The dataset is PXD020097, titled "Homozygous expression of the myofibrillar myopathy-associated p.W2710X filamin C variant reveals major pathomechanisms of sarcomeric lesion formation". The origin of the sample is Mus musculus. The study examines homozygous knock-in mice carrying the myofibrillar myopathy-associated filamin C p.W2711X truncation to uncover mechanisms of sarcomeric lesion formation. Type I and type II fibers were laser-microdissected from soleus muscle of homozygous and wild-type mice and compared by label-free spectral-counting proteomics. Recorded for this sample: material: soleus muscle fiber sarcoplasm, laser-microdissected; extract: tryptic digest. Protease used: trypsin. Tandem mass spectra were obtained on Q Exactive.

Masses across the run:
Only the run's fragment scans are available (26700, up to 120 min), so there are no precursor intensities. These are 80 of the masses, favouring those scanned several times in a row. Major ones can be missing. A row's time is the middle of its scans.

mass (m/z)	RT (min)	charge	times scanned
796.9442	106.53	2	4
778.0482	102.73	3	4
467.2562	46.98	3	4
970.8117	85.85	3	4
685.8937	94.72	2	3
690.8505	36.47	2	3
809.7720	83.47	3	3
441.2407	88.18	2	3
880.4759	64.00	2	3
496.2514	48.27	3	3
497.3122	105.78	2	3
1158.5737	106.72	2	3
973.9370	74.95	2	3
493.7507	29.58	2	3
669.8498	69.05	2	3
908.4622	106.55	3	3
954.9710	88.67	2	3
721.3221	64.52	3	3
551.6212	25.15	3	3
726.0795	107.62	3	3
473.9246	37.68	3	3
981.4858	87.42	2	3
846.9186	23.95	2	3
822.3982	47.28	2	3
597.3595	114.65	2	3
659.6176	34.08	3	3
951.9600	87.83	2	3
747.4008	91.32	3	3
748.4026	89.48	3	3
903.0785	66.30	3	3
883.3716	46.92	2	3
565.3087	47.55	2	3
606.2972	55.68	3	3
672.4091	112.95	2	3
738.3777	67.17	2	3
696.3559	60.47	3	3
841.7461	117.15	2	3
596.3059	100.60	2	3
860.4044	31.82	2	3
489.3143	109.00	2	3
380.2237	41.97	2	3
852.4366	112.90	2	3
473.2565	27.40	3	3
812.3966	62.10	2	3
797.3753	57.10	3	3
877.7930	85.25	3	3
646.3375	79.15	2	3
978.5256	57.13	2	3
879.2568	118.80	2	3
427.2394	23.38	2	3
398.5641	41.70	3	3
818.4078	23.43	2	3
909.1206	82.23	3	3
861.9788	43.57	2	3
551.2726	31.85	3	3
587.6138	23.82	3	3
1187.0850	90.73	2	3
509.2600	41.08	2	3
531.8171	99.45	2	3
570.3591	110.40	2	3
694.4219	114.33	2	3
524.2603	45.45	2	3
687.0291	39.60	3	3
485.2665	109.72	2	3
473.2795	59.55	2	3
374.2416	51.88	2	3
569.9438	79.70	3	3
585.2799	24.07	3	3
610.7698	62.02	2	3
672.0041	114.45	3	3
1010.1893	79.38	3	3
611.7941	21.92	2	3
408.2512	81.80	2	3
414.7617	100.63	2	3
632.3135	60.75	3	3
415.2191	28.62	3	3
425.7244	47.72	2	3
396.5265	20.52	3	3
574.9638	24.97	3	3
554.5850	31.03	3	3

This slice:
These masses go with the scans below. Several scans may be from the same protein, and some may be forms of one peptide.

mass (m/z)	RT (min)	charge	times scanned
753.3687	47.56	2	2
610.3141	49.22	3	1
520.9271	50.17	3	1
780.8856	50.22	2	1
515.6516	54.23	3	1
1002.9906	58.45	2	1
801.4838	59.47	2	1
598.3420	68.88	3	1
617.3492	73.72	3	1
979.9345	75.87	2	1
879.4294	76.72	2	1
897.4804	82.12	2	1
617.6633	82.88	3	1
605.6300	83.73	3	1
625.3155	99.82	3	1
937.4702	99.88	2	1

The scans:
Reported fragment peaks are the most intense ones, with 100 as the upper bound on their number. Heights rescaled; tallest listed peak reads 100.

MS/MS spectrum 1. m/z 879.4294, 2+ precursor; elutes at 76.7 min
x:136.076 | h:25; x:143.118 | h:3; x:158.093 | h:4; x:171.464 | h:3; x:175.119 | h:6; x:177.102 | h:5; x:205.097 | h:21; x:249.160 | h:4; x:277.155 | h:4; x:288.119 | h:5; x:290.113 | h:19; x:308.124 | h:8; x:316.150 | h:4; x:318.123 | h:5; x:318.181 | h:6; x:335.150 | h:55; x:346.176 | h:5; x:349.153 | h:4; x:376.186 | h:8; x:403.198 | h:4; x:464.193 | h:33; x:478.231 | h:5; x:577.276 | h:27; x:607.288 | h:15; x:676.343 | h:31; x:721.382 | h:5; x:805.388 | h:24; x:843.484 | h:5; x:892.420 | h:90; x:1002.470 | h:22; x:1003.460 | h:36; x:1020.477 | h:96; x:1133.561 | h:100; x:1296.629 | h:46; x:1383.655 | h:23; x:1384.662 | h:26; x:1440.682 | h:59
Assignments:
ion	m/z
Imm-Y	136.08
y1-NH3	158.09
y1	175.12
a2	177.10
b2	205.10
int YL-CO	249.16
int YL	277.16
int GSY-H2O	290.11
int GSY	308.12
int SEV	316.15
y2-NH3	318.12
b3	318.18
y2	335.15
y3	464.19
y4	577.28
b6-H2O	607.29
y5	676.34
y6	805.39
y7	892.42
y8-H2O	1002.47
y8-NH3	1003.46
y8	1020.48
y9	1133.56
y10	1296.63
y11	1383.66
y11 iso1	1384.66
y12	1440.68
Hits:
1. FGIGSYLQSEVIEC[Carbamidomethyl]R (prob. 0.99)

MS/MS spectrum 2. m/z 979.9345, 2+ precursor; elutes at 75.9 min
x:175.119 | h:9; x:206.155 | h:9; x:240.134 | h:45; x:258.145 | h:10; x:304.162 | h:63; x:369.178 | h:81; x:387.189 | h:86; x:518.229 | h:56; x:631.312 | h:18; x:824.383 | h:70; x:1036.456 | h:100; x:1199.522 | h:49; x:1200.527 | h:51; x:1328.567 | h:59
Assignments:
ion	m/z
y1	175.12
b2-H2O	240.13
b2	258.15
y2	304.16
b3-H2O	369.18
b3	387.19
b4	518.23
b5	631.31
y6	824.38
y8	1036.46
y9	1199.52
y9 iso1	1200.53
y10	1328.57
Hits:
1. [Carbamidomethyl]-VTEMLEYPDYELDER (prob. 0.75)
2. none of these (prob. 0.25)

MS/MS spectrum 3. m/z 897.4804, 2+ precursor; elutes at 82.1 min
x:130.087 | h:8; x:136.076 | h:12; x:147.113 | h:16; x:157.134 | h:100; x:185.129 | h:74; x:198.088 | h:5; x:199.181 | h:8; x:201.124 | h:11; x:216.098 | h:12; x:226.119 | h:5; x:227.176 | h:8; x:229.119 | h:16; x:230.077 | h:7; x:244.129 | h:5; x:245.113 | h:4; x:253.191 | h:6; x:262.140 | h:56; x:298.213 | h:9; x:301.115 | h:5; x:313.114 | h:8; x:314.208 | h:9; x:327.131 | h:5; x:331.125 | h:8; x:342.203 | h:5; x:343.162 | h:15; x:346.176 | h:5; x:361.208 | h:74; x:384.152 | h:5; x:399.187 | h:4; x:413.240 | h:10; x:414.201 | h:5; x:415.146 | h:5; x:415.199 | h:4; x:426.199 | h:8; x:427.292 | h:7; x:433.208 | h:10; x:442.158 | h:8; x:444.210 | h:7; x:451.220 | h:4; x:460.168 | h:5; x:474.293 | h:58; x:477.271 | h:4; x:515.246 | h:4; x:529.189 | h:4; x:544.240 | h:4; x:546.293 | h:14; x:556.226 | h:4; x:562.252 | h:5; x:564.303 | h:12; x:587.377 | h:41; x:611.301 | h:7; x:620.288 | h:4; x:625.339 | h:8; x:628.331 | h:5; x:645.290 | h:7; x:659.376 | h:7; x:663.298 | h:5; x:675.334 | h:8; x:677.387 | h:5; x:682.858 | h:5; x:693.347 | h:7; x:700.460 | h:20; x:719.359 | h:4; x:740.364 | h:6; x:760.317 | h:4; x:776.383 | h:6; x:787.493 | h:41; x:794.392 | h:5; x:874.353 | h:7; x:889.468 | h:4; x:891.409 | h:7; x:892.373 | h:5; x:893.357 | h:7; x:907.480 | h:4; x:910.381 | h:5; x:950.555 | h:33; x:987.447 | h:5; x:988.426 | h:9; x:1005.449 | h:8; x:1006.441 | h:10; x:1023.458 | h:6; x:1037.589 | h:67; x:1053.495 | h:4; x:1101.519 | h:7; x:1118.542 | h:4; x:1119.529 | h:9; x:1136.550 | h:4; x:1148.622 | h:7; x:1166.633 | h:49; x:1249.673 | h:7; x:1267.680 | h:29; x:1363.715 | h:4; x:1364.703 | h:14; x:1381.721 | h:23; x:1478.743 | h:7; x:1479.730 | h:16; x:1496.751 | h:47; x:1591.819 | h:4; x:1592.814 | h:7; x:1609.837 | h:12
Assignments:
ion	m/z
y1-NH3	130.09
Imm-Y	136.08
y1	147.11
a2	157.13
b2	185.13
int NT-H2O	198.09
int II-CO	199.18
int SL	201.12
int NT	216.10
int II	227.18
int ID	229.12
int DN	230.08
y2-H2O	244.13
y2-NH3	245.11
y2	262.14
b3	298.21
int DNT-H2O	313.11
int SLL	314.21
int DNT	331.13
int IID	342.20
int IDN	343.16
y3	361.21
b4	413.24
int SLLI	427.29
int IDNT	444.21
int SYSL	451.22
int DNTE	460.17
y4	474.29
int YSLL	477.27
y5	587.38
b6-NH3	611.30
y11-H2O 2+	625.34
b6	628.33
y12-NH3 2+	682.86
y6	700.46
y13-NH3 2+	740.36
y7	787.49
y8	950.56
y9	1037.59
y10-H2O	1148.62
y10	1166.63
y11-H2O	1249.67
y11	1267.68
y12-H2O	1363.72
y12-NH3	1364.70
y12	1381.72
y13-H2O	1478.74
y13-NH3	1479.73
y13	1496.75
y14-H2O	1591.82
y14-NH3	1592.81
y14	1609.84
Hits:
1. AIIDNTESYSLLIVDK (prob. 0.99)

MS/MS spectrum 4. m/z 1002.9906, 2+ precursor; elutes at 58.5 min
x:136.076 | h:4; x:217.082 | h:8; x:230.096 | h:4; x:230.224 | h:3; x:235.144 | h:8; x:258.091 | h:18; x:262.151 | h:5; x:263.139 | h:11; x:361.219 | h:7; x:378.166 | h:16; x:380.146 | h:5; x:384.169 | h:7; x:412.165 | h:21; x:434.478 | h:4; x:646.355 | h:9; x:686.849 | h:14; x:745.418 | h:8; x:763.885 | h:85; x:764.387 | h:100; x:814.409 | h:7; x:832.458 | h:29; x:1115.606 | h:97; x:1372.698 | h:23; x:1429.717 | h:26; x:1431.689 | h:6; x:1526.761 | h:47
Assignments:
ion	m/z
Imm-Y	136.08
int DT	217.08
int PC[Carbamidomethyl]-CO	230.10
a2	235.14
int PC[Carbamidomethyl]	258.09
y2	262.15
b2	263.14
y3	361.22
b3	378.17
int YDT	380.15
int PGPC[Carbamidomethyl]	412.17
y5	646.36
y12 2+	686.85
y6	745.42
y14 2+	763.89
y14 2+ iso1	764.39
y15 2+	814.41
y7	832.46
y10	1115.61
y12	1372.70
y13	1429.72
y14	1526.76
Hits:
1. VYDTPGPC[Carbamidomethyl]PSVSVK[Formyl]EVSR (prob. 0.90)

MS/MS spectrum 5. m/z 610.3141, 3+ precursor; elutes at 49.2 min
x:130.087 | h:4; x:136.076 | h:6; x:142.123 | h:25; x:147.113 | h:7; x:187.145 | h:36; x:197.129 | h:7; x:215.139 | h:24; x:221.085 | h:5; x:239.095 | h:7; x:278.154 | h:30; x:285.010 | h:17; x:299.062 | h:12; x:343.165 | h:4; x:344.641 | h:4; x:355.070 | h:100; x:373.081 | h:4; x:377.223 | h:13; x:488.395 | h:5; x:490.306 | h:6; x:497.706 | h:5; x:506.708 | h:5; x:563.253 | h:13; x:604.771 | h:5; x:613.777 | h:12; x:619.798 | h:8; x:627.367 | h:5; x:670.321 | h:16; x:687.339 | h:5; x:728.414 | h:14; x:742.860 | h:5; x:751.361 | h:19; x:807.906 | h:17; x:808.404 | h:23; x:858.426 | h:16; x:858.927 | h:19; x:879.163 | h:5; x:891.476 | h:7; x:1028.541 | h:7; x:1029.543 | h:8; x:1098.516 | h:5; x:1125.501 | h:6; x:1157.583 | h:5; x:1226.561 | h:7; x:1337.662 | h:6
Assignments:
ion	m/z
y1-NH3	130.09
Imm-Y	136.08
y1	147.11
a2	187.15
b2-H2O	197.13
b2	215.14
y2	278.15
y3	377.22
y4	490.31
y5	627.37
b11 2+	670.32
y6	728.41
y12 2+	751.36
y13 2+	807.91
y13 2+ iso1	808.40
y14 2+	858.43
y14 2+ iso1	858.93
y7	891.48
y8	1028.54
y8 iso1	1029.54
y9	1157.58
Hits:
1. ITIENTEHYTHLVMK (prob. 0.99)

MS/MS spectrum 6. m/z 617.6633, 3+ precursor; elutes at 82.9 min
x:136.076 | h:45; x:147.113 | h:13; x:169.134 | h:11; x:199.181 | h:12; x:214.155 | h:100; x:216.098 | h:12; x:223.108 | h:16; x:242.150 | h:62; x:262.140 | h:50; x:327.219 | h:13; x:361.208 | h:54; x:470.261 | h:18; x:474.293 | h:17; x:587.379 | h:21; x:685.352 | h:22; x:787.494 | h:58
Relative to scan 3, the neutral mass is about 57.02 Da heavier. Shared peaks include that scan's y1, y2, y3, y4, y5 and y7. Moved by the same mass: that scan's b2 to 242.15, b4 to 470.26, b6 to 685.35.
Assignments:
ion	m/z
Imm-Y	136.08
y1	147.11
a2	214.16
int NT	216.10
b2	242.15
y2	262.14
y3	361.21
b4	470.26
y4	474.29
y5	587.38
b6	685.35
y7	787.49
Hits:
1. [Carbamidomethyl]-AIIDNTESYSLLIVDK (prob. 0.70)
2. none of these (prob. 0.30)

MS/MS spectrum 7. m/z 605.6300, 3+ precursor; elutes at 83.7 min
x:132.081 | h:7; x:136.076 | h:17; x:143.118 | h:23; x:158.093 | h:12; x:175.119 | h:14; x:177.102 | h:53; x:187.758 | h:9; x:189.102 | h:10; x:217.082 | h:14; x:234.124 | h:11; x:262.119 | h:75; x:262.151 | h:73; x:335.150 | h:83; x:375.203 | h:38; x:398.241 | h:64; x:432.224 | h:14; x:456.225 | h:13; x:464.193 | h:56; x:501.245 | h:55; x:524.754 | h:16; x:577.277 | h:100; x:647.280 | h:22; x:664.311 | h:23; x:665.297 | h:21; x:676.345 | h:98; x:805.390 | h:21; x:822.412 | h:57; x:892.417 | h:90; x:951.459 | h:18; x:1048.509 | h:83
Against scan 1, this peptide measures about 57.02 Da heavier. Shared peaks include that scan's y1, y2, y3, y4, y5, y6 and y7. Moved by the same mass: that scan's b2 to 262.12, b3 to 375.20.
Assignments:
ion	m/z
Imm-Y	136.08
y1-NH3	158.09
y1	175.12
a1	177.10
int SE	217.08
a2	234.12
b2	262.12
y2	335.15
b3	375.20
b4	432.22
y3	464.19
b5-H2O	501.25
y4	577.28
b6-H2O	664.31
y5	676.35
y6	805.39
y7	892.42
Hits:
1. [Carbamidomethyl]-FGIGSYLQSEVIEC[Carbamidomethyl]R (prob. 0.75)
2. none of these (prob. 0.25)

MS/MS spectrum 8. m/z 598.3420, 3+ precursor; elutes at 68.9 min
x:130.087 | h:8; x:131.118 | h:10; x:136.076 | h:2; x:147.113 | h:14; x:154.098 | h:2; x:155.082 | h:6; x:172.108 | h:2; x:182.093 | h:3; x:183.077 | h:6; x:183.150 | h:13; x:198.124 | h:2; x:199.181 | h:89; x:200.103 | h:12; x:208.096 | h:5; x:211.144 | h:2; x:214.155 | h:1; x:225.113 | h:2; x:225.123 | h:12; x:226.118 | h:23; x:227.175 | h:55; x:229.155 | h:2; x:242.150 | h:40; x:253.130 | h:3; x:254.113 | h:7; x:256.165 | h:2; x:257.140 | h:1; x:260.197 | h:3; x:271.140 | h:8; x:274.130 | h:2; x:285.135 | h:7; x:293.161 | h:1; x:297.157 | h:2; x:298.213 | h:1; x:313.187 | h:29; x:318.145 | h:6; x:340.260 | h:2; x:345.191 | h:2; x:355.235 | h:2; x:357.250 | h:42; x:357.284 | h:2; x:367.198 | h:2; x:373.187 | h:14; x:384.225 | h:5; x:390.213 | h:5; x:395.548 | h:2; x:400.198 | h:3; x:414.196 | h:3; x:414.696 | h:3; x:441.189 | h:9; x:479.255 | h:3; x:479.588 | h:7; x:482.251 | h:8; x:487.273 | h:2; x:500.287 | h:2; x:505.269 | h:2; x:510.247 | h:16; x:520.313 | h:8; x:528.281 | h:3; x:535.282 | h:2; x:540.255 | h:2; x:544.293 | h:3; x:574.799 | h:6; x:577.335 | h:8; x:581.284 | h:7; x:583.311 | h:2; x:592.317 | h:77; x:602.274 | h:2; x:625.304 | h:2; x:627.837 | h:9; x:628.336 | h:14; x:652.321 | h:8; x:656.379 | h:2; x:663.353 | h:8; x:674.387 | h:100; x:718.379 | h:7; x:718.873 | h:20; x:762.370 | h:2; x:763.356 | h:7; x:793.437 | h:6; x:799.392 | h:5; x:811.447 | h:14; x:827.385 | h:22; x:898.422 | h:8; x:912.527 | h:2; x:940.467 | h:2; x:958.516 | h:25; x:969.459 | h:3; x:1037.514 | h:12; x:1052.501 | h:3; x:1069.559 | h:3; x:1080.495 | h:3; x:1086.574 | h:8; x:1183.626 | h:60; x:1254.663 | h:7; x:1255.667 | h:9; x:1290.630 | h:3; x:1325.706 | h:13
Assignments:
ion	m/z
y1-NH3	130.09
Imm-Y	136.08
y1	147.11
int PG	155.08
int QA-CO	172.11
int PL-CO	183.15
int PQ-CO	198.12
a2	199.18
int QA	200.10
int PL	211.14
int LQ-CO	214.16
int PQ	226.12
b2	227.18
int LQ	242.15
int FH-CO	257.14
y2	260.20
int QAA	271.14
int FH	285.14
int APQ	297.16
int LQA	313.19
int PGY	318.15
b3	340.26
int LLQ	355.24
y3	357.25
int PQF	373.19
int LQAA	384.23
int PQFH	510.25
y4	520.31
int PGYPL	528.28
y9-NH3 2+	535.28
y5	577.34
y10 2+	592.32
y11 2+	627.84
y11 2+ iso1	628.34
y12 2+	663.35
y6	674.39
y13-NH3 2+	718.87
y7	811.45
y8	958.52
y9	1086.57
y10	1183.63
y11	1254.66
y11 iso1	1255.67
y12	1325.71
Hits:
1. LLLQAAPQFHPGYPLK (prob. 0.99)

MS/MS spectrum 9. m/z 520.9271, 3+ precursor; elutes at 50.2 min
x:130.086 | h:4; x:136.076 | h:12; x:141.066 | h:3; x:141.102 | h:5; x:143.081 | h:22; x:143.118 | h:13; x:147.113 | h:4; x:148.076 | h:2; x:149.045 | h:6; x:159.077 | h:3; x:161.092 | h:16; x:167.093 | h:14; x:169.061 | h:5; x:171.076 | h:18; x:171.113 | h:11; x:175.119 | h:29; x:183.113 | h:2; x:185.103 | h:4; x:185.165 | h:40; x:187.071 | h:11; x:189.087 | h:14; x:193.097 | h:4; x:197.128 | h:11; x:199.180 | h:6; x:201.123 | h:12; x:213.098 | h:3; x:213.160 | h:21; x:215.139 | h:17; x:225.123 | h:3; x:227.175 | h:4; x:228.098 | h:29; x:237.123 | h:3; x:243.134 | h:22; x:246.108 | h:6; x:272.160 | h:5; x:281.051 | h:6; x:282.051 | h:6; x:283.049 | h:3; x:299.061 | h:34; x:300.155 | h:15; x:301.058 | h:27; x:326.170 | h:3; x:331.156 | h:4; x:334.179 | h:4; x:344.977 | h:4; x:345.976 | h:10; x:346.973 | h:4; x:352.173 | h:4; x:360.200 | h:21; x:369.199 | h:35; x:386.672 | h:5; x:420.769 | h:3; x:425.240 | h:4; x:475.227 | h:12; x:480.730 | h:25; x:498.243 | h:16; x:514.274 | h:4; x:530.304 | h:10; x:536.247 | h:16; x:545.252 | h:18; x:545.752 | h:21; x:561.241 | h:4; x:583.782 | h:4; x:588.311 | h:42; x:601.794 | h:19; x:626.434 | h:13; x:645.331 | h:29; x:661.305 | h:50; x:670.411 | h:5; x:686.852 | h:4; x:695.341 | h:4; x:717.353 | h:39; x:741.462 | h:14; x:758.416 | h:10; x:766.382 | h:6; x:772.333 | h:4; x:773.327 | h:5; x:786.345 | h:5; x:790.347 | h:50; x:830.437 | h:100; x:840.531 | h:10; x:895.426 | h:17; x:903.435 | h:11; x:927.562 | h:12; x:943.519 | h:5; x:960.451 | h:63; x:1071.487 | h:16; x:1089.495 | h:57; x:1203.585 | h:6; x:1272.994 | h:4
Assignments:
ion	m/z
Imm-Y	136.08
int TG-H2O	141.07
int GL-CO	143.12
int TG	159.08
a2	161.09
int EG-H2O	169.06
b2-H2O	171.08
int GL	171.11
y1	175.12
y2 2+	185.10
int EG	187.07
b2	189.09
int LI-CO	199.18
int IE-CO	215.14
int IE-H2O	225.12
int LI	227.18
b3-H2O	228.10
int IE	243.13
b3	246.11
int TGL	272.16
int IEG	300.16
y4 2+	331.16
y2-NH3	352.17
y2	369.20
y5-H2O 2+	386.67
y7 2+	480.73
y3	498.24
y8-H2O 2+	536.25
y8 2+	545.25
y8 2+ iso1	545.75
y9 2+	601.79
y4	661.31
y11 2+	686.85
y5-H2O	772.33
y5-NH3	773.33
y5	790.35
y6	903.44
y7	960.45
y8-H2O	1071.49
y8	1089.50
Hits:
1. STGLIEGLEYEH[Carbamidomethyl]R (prob. 0.90)

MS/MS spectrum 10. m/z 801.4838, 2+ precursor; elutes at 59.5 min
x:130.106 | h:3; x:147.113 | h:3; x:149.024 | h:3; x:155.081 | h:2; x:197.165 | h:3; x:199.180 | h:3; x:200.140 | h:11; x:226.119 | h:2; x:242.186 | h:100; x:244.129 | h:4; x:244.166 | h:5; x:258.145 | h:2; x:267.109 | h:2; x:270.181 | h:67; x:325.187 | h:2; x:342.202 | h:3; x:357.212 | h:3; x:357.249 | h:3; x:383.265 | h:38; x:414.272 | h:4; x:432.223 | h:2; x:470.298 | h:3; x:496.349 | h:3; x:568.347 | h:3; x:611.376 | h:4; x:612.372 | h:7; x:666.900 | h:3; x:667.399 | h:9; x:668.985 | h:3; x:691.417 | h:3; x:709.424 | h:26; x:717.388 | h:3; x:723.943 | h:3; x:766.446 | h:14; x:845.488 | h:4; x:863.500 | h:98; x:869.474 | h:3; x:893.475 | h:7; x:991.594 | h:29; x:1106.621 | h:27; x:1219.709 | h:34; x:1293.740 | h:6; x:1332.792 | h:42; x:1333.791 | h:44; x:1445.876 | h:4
Assignments:
ion	m/z
y1	147.11
int PG	155.08
a2	242.19
int DK	244.13
b2	270.18
int ILD	342.20
int LDK	357.21
y3	357.25
b3	383.27
y4	414.27
int ILDK	470.30
b4	496.35
b5	611.38
y6	612.37
y13 2+	666.90
y7-H2O	691.42
y7	709.42
y8	766.45
y9-H2O	845.49
y9	863.50
y10	991.59
y11	1106.62
y12	1219.71
y13	1332.79
y13 iso1	1333.79
y14	1445.88
Hits:
1. [Carbamidomethyl]-VIILDKPGPPTGPIK (prob. 0.85)
2. none of these (prob. 0.15)

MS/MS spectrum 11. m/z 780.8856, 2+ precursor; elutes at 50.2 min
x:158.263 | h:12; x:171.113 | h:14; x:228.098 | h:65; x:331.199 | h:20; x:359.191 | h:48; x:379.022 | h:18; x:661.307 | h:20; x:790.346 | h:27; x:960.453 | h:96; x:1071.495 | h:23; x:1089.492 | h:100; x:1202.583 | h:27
Assignments:
ion	m/z
int GL	171.11
b3-H2O	228.10
a4	331.20
b4	359.19
y4	661.31
y5	790.35
y7	960.45
y8-H2O	1071.50
y8	1089.49
y9	1202.58
Hits:
1. STGLIEGLEYEH[Carbamidomethyl]R (prob. 0.30)
2. STGLIEGLEYE[Carbamidomethyl]HR (prob. 0.05)
3. none of these (prob. 0.65)
Too few site-determining ions to place the modification firmly.

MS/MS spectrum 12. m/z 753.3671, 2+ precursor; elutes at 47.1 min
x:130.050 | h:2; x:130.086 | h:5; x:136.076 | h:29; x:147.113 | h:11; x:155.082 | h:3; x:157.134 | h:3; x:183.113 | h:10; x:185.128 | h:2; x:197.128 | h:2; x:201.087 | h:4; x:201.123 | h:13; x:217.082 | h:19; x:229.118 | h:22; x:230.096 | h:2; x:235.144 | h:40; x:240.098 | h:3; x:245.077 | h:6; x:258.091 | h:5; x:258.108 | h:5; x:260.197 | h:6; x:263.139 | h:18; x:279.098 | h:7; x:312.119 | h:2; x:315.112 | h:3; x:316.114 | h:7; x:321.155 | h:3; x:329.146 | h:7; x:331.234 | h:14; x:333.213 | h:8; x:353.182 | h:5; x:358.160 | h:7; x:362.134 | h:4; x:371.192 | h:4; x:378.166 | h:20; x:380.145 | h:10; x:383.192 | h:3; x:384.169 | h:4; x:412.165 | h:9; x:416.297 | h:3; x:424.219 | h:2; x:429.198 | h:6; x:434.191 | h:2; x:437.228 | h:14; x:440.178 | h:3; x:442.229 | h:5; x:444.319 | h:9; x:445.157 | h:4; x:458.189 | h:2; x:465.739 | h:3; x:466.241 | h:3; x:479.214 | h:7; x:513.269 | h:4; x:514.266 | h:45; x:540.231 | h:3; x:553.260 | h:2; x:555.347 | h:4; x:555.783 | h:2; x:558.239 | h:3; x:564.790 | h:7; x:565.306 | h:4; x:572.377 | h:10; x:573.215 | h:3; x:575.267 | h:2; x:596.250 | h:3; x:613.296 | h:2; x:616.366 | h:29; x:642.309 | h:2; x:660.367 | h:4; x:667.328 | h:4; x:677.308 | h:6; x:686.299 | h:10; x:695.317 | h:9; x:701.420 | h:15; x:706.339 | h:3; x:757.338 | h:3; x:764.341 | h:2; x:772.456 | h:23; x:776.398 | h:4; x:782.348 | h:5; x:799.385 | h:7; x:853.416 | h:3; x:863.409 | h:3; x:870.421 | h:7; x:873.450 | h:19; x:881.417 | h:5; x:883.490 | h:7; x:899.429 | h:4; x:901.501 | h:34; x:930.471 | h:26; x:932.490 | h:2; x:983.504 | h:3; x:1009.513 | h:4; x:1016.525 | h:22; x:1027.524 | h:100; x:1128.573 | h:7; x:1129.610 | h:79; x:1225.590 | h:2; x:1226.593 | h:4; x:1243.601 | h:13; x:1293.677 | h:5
Against scan 4, this peptide measures about 499.25 Da lighter. Shared peaks include that scan's b2 and b3. Moved by the same mass, divided by the ion's charge: that scan's y5 to 147.11 (y1 here), y7 to 333.21 (y3 here), y10 to 616.37 (y6 here), y12 to 873.45 (y8 here), y12 2+ to 437.23 (y8 2+ here).
Assignments:
ion	m/z
y1-NH3	130.09
Imm-Y	136.08
y1	147.11
int PG	155.08
int DT	217.08
int PC[Carbamidomethyl]-CO	230.10
a2	235.14
int PC[Carbamidomethyl]	258.09
b2	263.14
int YD	279.10
int GPC[Carbamidomethyl]	315.11
y3	333.21
int TPGP	353.18
int YDT-H2O	362.13
int PSVS	371.19
b3	378.17
int YDT	380.15
int PGPC[Carbamidomethyl]	412.17
y8 2+	437.23
y9 2+	465.74
y9 2+ iso1	466.24
b4	479.21
y10 2+	514.27
y11-H2O 2+	555.78
y11 2+	564.79
int PGPC[Carbamidomethyl]PS	596.25
y12-H2O 2+	613.30
y6	616.37
y13-NH3 2+	695.32
y7	776.40
y8	873.45
y9	930.47
y10-H2O	1009.51
y10	1027.52
y11	1128.57
y12-H2O	1225.59
y12-H2O iso1	1226.59
y12	1243.60
Hits:
1. VYDTPGPC[Carbamidomethyl]PSVSVK (prob. 0.99)

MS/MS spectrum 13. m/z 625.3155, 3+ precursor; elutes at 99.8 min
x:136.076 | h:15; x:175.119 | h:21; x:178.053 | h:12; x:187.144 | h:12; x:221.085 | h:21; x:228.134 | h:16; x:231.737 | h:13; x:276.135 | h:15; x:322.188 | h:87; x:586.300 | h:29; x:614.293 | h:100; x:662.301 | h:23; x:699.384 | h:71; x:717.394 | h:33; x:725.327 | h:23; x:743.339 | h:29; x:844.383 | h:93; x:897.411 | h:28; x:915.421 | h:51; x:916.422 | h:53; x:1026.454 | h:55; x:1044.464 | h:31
Assignments:
ion	m/z
Imm-Y	136.08
y1	175.12
int IGG	228.13
b2	276.14
y2	322.19
b6-H2O	586.30
y4	614.29
b7-H2O	699.38
b7	717.39
y5-H2O	725.33
y5	743.34
y6	844.38
y7-H2O	897.41
y7	915.42
y7 iso1	916.42
y8-H2O	1026.45
y8	1044.46
Hits:
1. QFTIGGLLEATEYEFR (prob. 0.99)

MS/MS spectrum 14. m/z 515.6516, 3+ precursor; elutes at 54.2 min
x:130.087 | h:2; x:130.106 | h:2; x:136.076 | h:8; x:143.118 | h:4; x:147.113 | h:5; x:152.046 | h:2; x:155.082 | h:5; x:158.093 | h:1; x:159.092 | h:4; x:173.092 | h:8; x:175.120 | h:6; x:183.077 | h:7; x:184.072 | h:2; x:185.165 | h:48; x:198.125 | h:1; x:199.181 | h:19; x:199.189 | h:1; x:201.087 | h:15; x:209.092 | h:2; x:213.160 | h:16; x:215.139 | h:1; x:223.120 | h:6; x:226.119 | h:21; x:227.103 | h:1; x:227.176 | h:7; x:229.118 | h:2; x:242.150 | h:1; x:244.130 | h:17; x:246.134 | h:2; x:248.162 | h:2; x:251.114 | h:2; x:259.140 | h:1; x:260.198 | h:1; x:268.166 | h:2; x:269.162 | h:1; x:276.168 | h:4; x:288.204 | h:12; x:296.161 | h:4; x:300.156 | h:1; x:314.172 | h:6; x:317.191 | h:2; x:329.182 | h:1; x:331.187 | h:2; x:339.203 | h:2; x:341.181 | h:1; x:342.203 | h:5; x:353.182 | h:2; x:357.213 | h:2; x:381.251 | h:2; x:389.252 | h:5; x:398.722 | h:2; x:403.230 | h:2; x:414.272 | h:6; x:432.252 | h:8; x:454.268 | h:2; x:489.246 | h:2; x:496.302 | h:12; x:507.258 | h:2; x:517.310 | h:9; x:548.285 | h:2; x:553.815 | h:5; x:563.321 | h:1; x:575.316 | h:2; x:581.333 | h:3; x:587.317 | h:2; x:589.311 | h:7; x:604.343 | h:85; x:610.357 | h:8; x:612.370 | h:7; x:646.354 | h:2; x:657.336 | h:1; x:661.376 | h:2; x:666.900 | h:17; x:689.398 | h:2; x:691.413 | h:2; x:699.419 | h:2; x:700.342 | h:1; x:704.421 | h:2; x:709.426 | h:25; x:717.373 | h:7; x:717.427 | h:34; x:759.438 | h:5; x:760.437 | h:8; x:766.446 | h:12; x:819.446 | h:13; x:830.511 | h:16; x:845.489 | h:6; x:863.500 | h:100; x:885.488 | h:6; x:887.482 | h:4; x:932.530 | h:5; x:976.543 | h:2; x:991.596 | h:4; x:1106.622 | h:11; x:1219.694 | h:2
Against scan 10, the neutral mass is about 57.02 Da lighter. Recurring here: that scan's y4, y6, y7, y8, y9, y10, y11 and y13 2+. Moved by the same mass: that scan's b2 to 213.16.
Assignments:
ion	m/z
y1-NH3	130.09
y1	147.11
int PG	155.08
a2	185.17
int II-CO	199.18
b2	213.16
int II	227.18
int LD	229.12
int DK	244.13
y2	260.20
int GPI	268.17
int PPT	296.16
int DKP	341.18
int ILD	342.20
int GPPT	353.18
int LDK	357.21
b7-H2O 2+	381.25
y4	414.27
y9 2+	432.25
int LDKP	454.27
y10 2+	496.30
int PGPPTG	507.26
y11 2+	553.82
int PPTGPI	563.32
y12 2+	610.36
y6	612.37
y13 2+	666.90
y7-H2O	691.41
y7	709.43
y8	766.45
y9-H2O	845.49
y9	863.50
y10	991.60
y11	1106.62
Hits:
1. VIILDKPGPPTGPIK (prob. 0.99)
Apparently also in the isolation window: EALISQLTR, 2+, precursor 515.80. Ions: y1 175.12, b2 201.09, y2 276.17, b3 314.17, y3 389.25, y4 517.31, y5 604.34, y6 717.43, y7 830.51

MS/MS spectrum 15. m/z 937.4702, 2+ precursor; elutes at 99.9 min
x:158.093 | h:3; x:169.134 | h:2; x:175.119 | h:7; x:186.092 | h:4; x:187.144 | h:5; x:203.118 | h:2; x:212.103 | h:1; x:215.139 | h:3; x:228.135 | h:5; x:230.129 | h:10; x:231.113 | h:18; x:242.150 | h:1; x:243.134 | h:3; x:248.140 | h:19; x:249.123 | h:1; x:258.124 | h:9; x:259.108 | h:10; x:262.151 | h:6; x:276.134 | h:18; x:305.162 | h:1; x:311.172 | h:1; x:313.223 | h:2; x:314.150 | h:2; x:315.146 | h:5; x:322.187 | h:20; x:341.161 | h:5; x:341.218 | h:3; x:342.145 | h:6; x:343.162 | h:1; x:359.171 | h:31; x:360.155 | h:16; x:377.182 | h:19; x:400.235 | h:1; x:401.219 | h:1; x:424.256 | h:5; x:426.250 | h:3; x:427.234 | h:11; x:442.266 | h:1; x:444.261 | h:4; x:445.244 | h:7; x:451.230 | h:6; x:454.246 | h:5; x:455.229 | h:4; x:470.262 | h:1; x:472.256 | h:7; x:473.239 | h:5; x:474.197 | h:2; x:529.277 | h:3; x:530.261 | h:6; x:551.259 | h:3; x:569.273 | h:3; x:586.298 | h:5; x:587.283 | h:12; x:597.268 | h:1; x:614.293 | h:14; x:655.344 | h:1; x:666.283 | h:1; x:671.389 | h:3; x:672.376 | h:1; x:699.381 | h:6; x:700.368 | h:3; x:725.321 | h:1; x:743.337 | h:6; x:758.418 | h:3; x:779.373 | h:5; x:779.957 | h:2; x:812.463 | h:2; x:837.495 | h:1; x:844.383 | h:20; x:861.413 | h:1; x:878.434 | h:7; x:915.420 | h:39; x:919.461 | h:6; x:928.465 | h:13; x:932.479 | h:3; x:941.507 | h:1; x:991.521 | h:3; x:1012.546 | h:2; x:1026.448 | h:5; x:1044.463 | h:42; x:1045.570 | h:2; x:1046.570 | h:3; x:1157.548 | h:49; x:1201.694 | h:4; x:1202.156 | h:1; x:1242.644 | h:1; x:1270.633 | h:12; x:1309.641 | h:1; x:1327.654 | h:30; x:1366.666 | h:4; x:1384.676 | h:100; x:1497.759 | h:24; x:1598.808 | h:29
Same neutral mass as scan 13, in a different charge state and at about the same time. The peaks in common include scan 13's b2, y1, y2, y4, y5, y6, y7 and y8.
Assignments:
ion	m/z
y1-NH3	158.09
y1	175.12
int TI-CO	187.14
int TI	215.14
int IGG	228.14
int FT-H2O	231.11
int LE	243.13
a2	248.14
int FT	249.12
b2-H2O	258.12
b2-NH3	259.11
b2	276.13
y2-NH3	305.16
y2	322.19
int IGGL	341.22
b3-H2O	359.17
b3-NH3	360.16
b3	377.18
y3	451.23
b4-H2O	472.26
b4-NH3	473.24
b5-H2O	529.28
b5-NH3	530.26
b6-H2O	586.30
b6-NH3	587.28
y4-NH3	597.27
y4	614.29
b7-H2O	699.38
b7-NH3	700.37
y5-H2O	725.32
y5	743.34
b8-H2O	812.46
y6	844.38
y7	915.42
precursor-H2O 2+	928.47
b9-H2O	941.51
b10-H2O	1012.55
y8-H2O	1026.45
y8	1044.46
y9	1157.55
b12-H2O	1242.64
y10	1270.63
y11-H2O	1309.64
y11	1327.65
y12-H2O	1366.67
y12	1384.68
y13	1497.76
y14	1598.81
Hits:
1. QFTIGGLLEATEYEFR (prob. 0.99)

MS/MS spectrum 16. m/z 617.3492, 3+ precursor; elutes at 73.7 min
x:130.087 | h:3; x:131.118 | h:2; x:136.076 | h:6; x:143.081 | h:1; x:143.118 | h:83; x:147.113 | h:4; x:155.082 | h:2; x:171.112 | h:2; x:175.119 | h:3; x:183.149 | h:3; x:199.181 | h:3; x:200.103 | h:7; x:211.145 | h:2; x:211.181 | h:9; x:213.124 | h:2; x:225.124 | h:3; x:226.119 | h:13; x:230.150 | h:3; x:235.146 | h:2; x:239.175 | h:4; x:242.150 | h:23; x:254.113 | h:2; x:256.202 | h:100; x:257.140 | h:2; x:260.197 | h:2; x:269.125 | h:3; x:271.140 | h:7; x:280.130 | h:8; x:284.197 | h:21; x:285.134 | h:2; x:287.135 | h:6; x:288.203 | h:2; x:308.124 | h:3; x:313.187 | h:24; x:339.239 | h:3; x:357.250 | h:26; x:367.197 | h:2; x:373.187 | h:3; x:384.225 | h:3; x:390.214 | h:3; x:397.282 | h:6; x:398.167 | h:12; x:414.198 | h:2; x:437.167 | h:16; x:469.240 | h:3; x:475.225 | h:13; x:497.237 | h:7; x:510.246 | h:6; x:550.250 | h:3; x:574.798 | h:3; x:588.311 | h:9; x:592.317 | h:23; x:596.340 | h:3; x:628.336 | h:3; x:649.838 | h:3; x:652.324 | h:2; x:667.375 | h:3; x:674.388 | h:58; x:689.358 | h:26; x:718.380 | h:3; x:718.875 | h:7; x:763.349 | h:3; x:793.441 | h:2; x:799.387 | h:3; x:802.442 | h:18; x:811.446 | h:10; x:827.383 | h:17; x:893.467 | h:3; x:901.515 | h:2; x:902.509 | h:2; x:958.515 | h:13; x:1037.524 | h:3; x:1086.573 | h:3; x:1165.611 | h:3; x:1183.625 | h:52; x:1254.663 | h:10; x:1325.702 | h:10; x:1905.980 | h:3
Relative to scan 8, the neutral mass is about 57.02 Da heavier. Shared peaks include that scan's y6, y7, y8, y9, y10, y10 2+, y11 and y12. Shifted by that mass: scan 8's b2 to 284.20, b3 to 397.28.
Assignments:
ion	m/z
y1-NH3	130.09
Imm-Y	136.08
int AA	143.08
a1	143.12
y1	147.11
int PG	155.08
b1	171.11
int PL-CO	183.15
int QA	200.10
int PL	211.15
int PQ	226.12
int LQ	242.15
a2	256.20
int FH-CO	257.14
y2	260.20
int QAA	271.14
b2	284.20
int FH	285.13
int LQA	313.19
y3-H2O	339.24
y3	357.25
int PQF	373.19
int LQAA	384.23
b3	397.28
int PQFH	510.25
y10 2+	592.32
y6	674.39
y13-NH3 2+	718.88
y7	811.45
y8	958.52
y9	1086.57
y10	1183.63
y11	1254.66
y12	1325.70
Hits:
1. [Carbamidomethyl]-LLLQAAPQFHPGYPLK (prob. 0.90)

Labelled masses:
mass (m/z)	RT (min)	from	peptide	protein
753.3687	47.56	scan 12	VYDTPGPC[Carbamidomethyl]PSVSVK	Ttn
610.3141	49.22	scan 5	ITIENTEHYTHLVMK	Ttn
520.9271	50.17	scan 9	STGLIEGLEYEH[Carbamidomethyl]R	Ttn
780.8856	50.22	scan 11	STGLIEGLEYEH[Carbamidomethyl]R (only a guess)	Ttn, if the peptide is right
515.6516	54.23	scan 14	VIILDKPGPPTGPIK	Ttn
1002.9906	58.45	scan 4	VYDTPGPC[Carbamidomethyl]PSVSVK[Formyl]EVSR	Ttn
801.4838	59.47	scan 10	[Carbamidomethyl]-VIILDKPGPPTGPIK	Ttn
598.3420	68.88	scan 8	LLLQAAPQFHPGYPLK	Ttn
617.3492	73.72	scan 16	[Carbamidomethyl]-LLLQAAPQFHPGYPLK	Ttn
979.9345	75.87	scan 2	[Carbamidomethyl]-VTEMLEYPDYELDER (uncertain)	Ttn, if the peptide is right
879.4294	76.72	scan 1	FGIGSYLQSEVIEC[Carbamidomethyl]R	Ttn
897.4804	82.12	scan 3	AIIDNTESYSLLIVDK	Ttn
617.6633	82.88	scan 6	[Carbamidomethyl]-AIIDNTESYSLLIVDK (uncertain)	Ttn, if the peptide is right
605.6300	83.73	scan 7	[Carbamidomethyl]-FGIGSYLQSEVIEC[Carbamidomethyl]R (uncertain)	Ttn, if the peptide is right
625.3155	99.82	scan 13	QFTIGGLLEATEYEFR	Ttn
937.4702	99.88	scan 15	QFTIGGLLEATEYEFR	Ttn

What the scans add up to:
- Scans 1, 3, 4, 5, 8, 9, 10, 12, 13, 14, 15 and 16: 9 peptides of Titin (Ttn, A2ASS6). These scans cover residues 31280-31295, 31323-31340, 31615-31629, 31701-31715, 31782-31794, 32278-32293, 32409-32424 and 32464-32478 of its 35213 residues. Scans 2, 6, 7 and 11 may belong here too.